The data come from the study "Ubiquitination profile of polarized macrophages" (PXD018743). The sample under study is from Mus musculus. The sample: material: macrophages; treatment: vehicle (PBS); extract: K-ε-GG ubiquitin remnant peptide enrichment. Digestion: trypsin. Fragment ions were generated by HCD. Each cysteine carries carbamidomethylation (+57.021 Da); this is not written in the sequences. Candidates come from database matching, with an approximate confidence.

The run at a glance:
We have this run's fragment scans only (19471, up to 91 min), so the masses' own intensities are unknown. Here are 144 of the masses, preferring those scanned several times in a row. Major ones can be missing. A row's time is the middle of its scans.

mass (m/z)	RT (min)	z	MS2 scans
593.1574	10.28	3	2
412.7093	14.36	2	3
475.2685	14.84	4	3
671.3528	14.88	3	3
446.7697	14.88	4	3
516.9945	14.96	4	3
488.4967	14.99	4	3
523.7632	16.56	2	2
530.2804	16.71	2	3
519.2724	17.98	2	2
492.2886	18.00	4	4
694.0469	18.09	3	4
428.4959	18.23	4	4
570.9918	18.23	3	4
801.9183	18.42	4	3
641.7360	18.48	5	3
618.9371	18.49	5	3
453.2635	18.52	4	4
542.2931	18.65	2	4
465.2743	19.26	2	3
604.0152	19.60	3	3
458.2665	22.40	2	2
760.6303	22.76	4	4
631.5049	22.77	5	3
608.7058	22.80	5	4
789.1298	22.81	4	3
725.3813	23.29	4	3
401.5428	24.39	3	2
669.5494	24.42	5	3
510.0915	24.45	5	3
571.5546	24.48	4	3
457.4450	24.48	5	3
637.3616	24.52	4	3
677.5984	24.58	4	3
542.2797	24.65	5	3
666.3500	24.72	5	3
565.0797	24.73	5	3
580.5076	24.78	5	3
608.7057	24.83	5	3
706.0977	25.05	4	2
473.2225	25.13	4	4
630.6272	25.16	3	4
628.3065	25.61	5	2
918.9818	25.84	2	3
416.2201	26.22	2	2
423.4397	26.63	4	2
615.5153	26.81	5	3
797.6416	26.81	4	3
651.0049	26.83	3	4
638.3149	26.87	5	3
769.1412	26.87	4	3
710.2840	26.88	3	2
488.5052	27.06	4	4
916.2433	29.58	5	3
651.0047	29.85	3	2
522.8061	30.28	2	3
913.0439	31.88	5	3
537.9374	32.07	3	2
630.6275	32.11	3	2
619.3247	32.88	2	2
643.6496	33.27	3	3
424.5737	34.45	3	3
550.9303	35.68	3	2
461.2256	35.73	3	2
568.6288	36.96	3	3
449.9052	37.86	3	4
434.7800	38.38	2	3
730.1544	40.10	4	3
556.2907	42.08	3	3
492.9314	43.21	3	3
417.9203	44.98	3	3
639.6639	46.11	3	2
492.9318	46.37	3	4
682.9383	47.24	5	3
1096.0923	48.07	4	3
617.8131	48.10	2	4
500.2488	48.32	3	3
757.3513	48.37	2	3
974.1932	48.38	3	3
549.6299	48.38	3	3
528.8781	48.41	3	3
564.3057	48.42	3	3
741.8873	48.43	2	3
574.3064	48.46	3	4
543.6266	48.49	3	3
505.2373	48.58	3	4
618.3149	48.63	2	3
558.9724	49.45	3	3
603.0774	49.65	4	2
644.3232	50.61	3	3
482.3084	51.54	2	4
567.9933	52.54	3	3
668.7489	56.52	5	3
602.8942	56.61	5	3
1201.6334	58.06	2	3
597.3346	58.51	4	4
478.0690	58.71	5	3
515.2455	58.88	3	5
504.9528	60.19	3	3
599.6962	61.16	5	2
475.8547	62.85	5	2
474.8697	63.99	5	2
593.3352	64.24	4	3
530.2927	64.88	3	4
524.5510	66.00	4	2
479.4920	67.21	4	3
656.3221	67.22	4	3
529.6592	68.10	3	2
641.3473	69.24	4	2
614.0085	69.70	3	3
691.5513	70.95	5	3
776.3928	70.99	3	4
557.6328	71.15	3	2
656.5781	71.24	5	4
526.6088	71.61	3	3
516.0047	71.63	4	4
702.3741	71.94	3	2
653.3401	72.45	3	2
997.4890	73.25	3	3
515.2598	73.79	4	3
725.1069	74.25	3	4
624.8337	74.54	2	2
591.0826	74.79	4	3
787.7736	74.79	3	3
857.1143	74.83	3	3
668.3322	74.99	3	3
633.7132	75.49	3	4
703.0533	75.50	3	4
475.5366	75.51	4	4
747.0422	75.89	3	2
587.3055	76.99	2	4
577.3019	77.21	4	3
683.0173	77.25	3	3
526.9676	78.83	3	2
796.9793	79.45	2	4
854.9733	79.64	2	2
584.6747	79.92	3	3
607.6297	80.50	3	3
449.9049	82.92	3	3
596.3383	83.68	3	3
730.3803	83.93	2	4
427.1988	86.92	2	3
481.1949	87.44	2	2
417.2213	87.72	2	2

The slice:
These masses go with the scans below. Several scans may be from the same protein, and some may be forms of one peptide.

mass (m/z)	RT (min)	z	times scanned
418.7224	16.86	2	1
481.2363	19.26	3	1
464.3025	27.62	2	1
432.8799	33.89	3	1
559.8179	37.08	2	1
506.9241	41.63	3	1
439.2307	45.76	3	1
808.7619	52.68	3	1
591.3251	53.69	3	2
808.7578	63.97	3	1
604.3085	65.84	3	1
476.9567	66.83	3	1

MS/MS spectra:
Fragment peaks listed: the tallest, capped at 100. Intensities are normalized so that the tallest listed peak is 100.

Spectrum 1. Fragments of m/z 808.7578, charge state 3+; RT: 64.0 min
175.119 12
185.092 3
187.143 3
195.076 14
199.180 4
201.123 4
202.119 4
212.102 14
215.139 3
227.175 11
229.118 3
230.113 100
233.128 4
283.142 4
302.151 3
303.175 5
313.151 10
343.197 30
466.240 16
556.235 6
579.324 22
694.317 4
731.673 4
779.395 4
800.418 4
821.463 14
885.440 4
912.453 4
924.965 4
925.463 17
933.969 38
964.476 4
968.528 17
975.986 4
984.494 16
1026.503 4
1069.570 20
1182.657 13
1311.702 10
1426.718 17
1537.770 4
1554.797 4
Top candidate: TQILTPNTQDELTFK[GG]LYQR at M+1 [99%]
Identified fragments:
175.119  y1
187.143  internal LT-28
199.180  internal IL-28
202.119  a2
212.102  b2-18
215.139  internal LT
227.175  internal IL
230.113  b2
303.175  y2
313.151  internal TPN
343.197  b3
466.240  y3
556.235  internal PNTQD
579.324  y4
821.463  y5
885.440  y13^2+
924.965  y14-18^2+
925.463  y14-17^2+
933.969  y14^2+
968.528  y6
975.986  y15-17^2+
984.494  y15^2+
1069.570  y7
1182.657  y8
1311.702  y9
1426.718  y10
1537.770  y11-17
1554.797  y11

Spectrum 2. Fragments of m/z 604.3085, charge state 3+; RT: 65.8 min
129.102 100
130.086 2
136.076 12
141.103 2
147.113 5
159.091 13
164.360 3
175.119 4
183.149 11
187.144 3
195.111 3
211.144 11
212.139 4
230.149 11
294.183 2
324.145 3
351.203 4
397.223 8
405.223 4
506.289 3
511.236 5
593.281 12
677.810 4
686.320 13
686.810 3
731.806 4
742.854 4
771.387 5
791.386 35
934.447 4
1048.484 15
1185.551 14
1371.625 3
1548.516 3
Top candidate: TKPLWHNYFLCGFK [99%]
Identified fragments:
129.102  y1-18
130.086  y1-17
136.076  imm. Y
147.113  y1
159.091  imm. W
183.149  internal PL-28
211.144  internal PL
212.139  b2-18
230.149  b2
294.183  y2
324.145  internal WH
351.203  y3
397.223  internal PLW
511.236  y4
593.281  y9^2+
677.810  y10-17^2+
686.320  y10^2+
742.854  y11^2+
771.387  y6
791.386  y12^2+
934.447  y7
1048.484  y8
1185.551  y9
1371.625  y10

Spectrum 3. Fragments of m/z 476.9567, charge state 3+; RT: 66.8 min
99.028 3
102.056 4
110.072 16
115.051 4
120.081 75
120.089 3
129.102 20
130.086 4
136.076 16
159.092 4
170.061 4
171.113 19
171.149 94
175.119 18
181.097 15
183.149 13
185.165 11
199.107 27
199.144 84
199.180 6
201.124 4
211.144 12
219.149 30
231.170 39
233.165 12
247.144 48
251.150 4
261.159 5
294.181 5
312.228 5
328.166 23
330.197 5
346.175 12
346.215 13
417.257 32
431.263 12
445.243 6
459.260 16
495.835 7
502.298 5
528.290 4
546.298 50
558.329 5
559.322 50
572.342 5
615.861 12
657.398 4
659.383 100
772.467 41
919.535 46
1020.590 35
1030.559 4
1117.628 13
Top candidate: VVLPTFILEK[GG]R [99%]
Identified fragments:
102.056  imm. E
120.081  imm. F
171.113  internal PT-28
171.149  a2
175.119  y1
181.097  internal PT-18
183.149  internal LP-28
199.107  internal PT
199.144  b2
211.144  internal LP
233.165  internal FI-28
261.159  internal FI
312.228  b3
328.166  internal PTF-18
330.197  y4^2+
346.175  internal PTF
417.257  y2
459.260  internal LPTF
528.290  y3-18
546.298  y3
559.322  y8^2+
572.342  internal PTFIL
615.861  y9^2+
657.398  b6
659.383  y4
772.467  y5
919.535  y6
1020.590  y7
1117.628  y8

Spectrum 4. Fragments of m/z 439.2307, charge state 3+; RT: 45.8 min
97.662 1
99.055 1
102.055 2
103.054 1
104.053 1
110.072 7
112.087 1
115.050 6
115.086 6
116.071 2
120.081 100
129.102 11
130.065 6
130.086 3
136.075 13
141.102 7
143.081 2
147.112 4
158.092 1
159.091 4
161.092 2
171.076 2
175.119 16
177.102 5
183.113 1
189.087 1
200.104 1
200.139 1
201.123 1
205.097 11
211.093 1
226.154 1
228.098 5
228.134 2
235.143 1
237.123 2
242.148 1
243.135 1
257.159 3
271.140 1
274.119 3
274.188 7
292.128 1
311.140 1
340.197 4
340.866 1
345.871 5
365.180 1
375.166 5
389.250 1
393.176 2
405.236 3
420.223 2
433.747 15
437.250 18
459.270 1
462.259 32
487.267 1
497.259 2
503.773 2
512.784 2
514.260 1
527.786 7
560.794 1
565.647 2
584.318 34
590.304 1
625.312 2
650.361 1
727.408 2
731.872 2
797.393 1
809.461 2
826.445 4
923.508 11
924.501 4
Top candidate: FGSTPK[GG]FYVR [99%]
Identified fragments:
112.087  imm. R-17
120.081  imm. F
136.075  imm. Y
158.092  y1-17
161.092  internal ST-28
171.076  internal ST-18
175.119  y1
177.102  a2
189.087  internal ST
205.097  b2
257.159  y2-17
274.119  b3-18
274.188  y2
292.128  b3
311.140  internal FY
340.197  internal PK[GG]
365.180  a4
375.166  b4-18
393.176  b4
420.223  y3-17
437.250  y3
462.259  y6^2+
487.267  internal PK[GG]F
503.773  y7-18^2+
512.784  y7^2+
584.318  y4
923.508  y6

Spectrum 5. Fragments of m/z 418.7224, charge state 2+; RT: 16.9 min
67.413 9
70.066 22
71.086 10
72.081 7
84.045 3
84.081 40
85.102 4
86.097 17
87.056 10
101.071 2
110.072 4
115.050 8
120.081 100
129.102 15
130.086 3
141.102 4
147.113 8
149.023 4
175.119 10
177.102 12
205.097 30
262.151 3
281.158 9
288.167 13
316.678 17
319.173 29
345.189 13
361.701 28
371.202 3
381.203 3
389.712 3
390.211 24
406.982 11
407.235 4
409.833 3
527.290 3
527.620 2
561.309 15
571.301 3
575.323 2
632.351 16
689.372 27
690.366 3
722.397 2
Top candidate: FGAK[GG]GSR [99%]
Identified fragments:
120.081  imm. F
175.119  y1
177.102  a2
205.097  b2
262.151  y2
281.158  y4^2+
316.678  y5^2+
319.173  y3
345.189  y6^2+
371.202  internal GAK[GG]
561.309  y4
632.351  y5
689.372  y6

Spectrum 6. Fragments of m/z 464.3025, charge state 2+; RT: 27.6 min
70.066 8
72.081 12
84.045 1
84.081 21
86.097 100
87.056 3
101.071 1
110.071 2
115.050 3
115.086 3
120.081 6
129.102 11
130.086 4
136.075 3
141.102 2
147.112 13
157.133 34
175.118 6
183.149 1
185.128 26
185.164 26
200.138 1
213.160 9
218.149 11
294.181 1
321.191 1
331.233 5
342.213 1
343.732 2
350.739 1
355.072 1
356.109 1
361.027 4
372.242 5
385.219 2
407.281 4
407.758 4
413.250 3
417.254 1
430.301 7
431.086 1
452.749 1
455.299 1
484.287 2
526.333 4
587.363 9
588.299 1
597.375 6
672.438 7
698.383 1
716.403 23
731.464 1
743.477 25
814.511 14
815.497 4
Top candidate: LAAK[GG]VLAK [99%]
Identified fragments:
72.081  imm. V
84.081  imm. K-17
86.097  imm. L/I
129.102  y1-18
130.086  y1-17
147.112  y1
157.133  a2
185.128  b2
185.164  internal VL-28
200.138  y2-18
213.160  internal VL
218.149  y2
331.233  y3
342.213  internal K[GG]V
372.242  y6^2+
385.219  internal AAK[GG]
407.758  y7^2+
413.250  internal AK[GG]V
430.301  y4
455.299  parent-18^2+
484.287  internal AAK[GG]V
526.333  internal AK[GG]VL
597.375  b5
672.438  y5
743.477  y6
814.511  y7

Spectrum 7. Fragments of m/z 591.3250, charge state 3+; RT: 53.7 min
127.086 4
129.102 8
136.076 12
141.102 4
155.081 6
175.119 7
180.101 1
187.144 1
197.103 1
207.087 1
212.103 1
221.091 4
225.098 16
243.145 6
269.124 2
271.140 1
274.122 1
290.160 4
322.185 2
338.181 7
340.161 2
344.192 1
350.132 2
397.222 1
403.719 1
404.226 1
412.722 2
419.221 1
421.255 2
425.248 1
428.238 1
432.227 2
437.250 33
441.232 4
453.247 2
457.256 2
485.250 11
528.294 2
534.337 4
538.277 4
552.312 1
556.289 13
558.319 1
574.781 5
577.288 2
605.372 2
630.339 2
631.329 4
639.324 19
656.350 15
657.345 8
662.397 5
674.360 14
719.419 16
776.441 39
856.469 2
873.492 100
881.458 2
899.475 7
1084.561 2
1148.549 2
Top candidate: HSLFATK[GG]PGGGALVFR [99%]
Identified fragments:
127.086  internal PG-28
155.081  internal PG
175.119  y1
197.103  a2
207.087  b2-18
212.103  internal PGG
225.098  b2
269.124  internal PGGG
322.185  y2
338.181  b3
340.161  internal PGGGA
344.192  internal TK[GG]
404.226  y3-17
421.255  y3
437.250  y9^2+
441.232  b7-18^2+
453.247  internal PGGGAL
457.256  a4
485.250  b4
528.294  a5
534.337  y4
538.277  b5-18
556.289  b5
558.319  y10^2+
605.372  y5
639.324  b6-18
662.397  y6
719.419  y7
776.441  y8
856.469  y9-17
873.492  y9
881.458  b7-18
899.475  b7

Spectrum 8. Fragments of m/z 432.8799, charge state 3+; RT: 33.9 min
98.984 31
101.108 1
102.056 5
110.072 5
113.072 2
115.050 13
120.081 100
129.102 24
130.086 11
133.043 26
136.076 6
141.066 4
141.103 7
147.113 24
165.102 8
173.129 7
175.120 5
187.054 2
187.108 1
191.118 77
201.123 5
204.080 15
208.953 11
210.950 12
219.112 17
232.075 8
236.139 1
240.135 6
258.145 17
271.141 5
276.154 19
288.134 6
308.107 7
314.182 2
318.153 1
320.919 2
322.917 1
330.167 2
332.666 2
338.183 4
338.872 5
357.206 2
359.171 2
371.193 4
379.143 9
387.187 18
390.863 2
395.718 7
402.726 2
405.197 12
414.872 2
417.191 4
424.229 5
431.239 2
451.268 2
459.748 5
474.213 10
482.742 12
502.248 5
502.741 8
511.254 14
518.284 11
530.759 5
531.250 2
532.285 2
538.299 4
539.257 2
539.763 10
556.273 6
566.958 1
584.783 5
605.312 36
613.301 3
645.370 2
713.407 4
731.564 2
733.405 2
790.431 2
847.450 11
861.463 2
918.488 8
Top candidate: AFCAK[GG]SIEEK [99%]
Identified fragments:
101.108  imm. K
102.056  imm. E
120.081  imm. F
129.102  y1-18
130.086  y1-17
133.043  imm. C(cam)
147.113  y1
173.129  internal SI-28
191.118  a2
201.123  internal SI
204.080  internal CA-28
219.112  b2
232.075  internal CA
258.145  y2-18
276.154  y2
308.107  internal FC
314.182  internal AK[GG]
330.167  internal SIE
379.143  b3
387.187  y3-18
405.197  y3
424.229  y6^2+
459.748  y7^2+
474.213  internal CAK[GG]
518.284  y4
530.759  y8-18^2+
531.250  y8-17^2+
539.763  y8^2+
605.312  y5
613.301  y9^2+
847.450  y6
918.488  y7

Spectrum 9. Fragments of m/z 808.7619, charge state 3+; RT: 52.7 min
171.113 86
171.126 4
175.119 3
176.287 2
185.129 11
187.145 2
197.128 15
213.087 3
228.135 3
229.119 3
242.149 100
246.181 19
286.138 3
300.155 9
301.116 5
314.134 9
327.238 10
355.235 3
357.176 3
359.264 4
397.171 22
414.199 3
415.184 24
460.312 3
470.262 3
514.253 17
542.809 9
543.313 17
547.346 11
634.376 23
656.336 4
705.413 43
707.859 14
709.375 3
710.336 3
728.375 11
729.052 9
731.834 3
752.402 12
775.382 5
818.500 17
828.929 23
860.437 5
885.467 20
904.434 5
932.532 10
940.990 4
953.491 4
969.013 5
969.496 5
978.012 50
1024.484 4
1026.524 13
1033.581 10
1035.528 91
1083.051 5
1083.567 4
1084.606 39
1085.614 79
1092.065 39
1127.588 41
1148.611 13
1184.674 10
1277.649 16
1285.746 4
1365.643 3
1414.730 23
Top candidate: GLALDGQLK[GG]HEDTNLASSTIVK [99%]
Identified fragments:
171.113  b2
185.129  internal LA
228.135  internal NL
229.119  internal LD
242.149  b3
246.181  y2
286.138  internal LDG
300.155  internal ALD
301.116  internal DGQ
327.238  a4
355.235  b4
357.176  internal ALDG
359.264  y3
414.199  internal LDGQ
460.312  y4
470.262  b5
547.346  y5
634.376  y6
705.413  y7
707.859  y13^2+
818.500  y8
828.929  y14^2+
860.437  b15^2+
885.467  y15^2+
932.532  y9
940.990  y16-17^2+
969.013  y17-18^2+
969.496  y17-17^2+
978.012  y17^2+
1026.524  y18-18^2+
1033.581  y10
1035.528  y18^2+
1083.051  y19-18^2+
1083.567  y19-17^2+
1092.065  y19^2+
1127.588  y20^2+
1148.611  y11
1277.649  y12
1414.730  y13

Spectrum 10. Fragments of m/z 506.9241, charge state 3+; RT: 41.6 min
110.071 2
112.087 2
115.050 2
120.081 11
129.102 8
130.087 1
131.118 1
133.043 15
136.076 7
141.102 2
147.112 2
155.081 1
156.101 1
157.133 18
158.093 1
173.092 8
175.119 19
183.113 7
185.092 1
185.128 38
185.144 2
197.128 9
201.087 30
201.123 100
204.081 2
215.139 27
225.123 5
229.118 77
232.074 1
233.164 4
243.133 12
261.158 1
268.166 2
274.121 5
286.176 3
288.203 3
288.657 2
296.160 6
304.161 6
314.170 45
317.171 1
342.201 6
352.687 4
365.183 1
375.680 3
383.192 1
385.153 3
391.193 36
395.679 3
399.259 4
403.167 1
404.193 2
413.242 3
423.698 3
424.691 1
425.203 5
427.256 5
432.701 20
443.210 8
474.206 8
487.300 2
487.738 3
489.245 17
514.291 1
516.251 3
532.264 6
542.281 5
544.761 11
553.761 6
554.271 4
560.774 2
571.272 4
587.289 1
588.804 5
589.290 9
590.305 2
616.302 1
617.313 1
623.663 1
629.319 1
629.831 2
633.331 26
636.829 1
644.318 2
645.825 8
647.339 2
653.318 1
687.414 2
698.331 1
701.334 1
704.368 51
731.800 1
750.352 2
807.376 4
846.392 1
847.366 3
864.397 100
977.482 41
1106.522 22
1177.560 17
Top candidate: VELAEICAK[GG]SER [99%]
Identified fragments:
112.087  imm. R-17
133.043  imm. C(cam)
157.133  internal LA-28
158.093  y1-17
173.092  internal AE-28
175.119  y1
185.128  internal LA
201.087  internal AE
201.123  a2
204.081  internal CA-28
215.139  internal EL-28
225.123  internal EL-18
229.118  b2
232.074  internal CA
243.133  internal EL
274.121  internal IC
296.160  internal ELA-18
304.161  y2
314.170  internal ELA
317.171  y4^2+
342.201  b3
352.687  y5^2+
385.153  internal EIC-18
391.193  y3
403.167  internal EIC
413.242  b4
423.698  y6-18^2+
427.256  internal LAEI
432.701  y6^2+
443.210  internal ELAE
489.245  y7^2+
542.281  b5
544.761  y8-18^2+
553.761  y8^2+
589.290  y9^2+
616.302  y4-17
633.331  y4
645.825  y10^2+
704.368  y5
846.392  y6-18
847.366  y6-17
864.397  y6
977.482  y7
1106.522  y8
1177.560  y9

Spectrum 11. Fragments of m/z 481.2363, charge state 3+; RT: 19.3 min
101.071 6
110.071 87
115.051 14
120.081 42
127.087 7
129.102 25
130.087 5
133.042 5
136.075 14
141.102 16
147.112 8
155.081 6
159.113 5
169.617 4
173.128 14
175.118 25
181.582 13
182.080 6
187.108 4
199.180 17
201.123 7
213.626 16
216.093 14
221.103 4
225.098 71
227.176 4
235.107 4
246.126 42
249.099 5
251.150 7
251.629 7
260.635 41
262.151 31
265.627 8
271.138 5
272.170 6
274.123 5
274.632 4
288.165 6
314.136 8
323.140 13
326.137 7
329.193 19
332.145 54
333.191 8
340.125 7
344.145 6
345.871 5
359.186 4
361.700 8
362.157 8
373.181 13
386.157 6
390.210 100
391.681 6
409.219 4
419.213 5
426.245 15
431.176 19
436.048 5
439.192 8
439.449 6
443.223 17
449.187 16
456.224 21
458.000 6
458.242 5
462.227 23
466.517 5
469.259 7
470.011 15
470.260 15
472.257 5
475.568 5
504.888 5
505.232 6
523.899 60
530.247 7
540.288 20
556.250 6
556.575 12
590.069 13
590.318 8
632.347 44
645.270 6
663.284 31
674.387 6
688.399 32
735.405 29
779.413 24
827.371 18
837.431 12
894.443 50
Top candidate: HSHSVDFK[GG]QSR [99%]
Identified fragments:
101.071  imm. Q
110.071  imm. H
120.081  imm. F
159.113  internal SV-28
175.118  y1
181.582  b3^2+
187.108  internal SV
216.093  b4-18^2+
225.098  b2
262.151  y2
265.627  b5-18^2+
274.632  b5^2+
323.140  b6-18^2+
332.145  b6^2+
344.145  b3-18
362.157  b3
373.181  y3-17
390.210  y3
431.176  b4-18
439.192  internal HSVD
449.187  b4
530.247  b5-18
632.347  y4
645.270  b6-18
663.284  b6
779.413  y5
894.443  y6

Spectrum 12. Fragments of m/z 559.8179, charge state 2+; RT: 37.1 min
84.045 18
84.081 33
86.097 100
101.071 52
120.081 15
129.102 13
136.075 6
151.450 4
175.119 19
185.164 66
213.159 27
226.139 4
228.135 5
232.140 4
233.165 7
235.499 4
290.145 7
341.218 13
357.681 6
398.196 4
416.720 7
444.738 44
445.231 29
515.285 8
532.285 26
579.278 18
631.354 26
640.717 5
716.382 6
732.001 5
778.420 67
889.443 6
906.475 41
Top candidate: LVQFVK[GG]DR [99%]
Identified fragments:
84.045  imm. Q-17
86.097  imm. L/I
101.071  imm. Q
120.081  imm. F
175.119  y1
185.164  a2
213.159  b2
228.135  internal VQ
290.145  y2
341.218  b3
444.738  y6-18^2+
445.231  y6-17^2+
532.285  y3
631.354  y4
778.420  y5
889.443  y6-17
906.475  y6

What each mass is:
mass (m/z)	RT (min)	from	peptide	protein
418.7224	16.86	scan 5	FGAK[GG]GSR	Galk2
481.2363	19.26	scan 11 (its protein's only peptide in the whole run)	HSHSVDFK[GG]QSR	Etv6 (rests on one peptide)
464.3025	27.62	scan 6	LAAK[GG]VLAK	Galk2
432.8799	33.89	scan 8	AFCAK[GG]SIEEK	Arrb2
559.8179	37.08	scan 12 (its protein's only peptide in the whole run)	LVQFVK[GG]DR	Murine leukemia virus integrase C-terminal domain-containing protein (Q8C1S6) (or a close relative) (rests on one peptide)
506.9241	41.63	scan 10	VELAEICAK[GG]SER	Galk2
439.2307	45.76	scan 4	FGSTPK[GG]FYVR	Galk2
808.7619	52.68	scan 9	GLALDGQLK[GG]HEDTNLASSTIVK	Arrb2
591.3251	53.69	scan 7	HSLFATK[GG]PGGGALVFR	Galk2
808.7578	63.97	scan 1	TQILTPNTQDELTFK[GG]LYQR at M+1	Galk2
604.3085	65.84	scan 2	TKPLWHNYFLCGFK	Galk2
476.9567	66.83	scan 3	VVLPTFILEK[GG]R	Osbpl11 (or a close relative)

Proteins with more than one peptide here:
- Scans 1, 2, 4, 5, 6, 7 and 10: 7 peptides of N-acetylgalactosamine kinase (Galk2, Q68FH4). These scans cover residues 30-39, 103-116, 169-180, 249-256, 313-331, 392-398 and 441-456 of its 458 residues.
- Scans 8 and 9: 2 peptides of Beta-arrestin-2 (Arrb2, Q91YI4). These scans cover residues 149-158 and 288-309 of its 410 residues.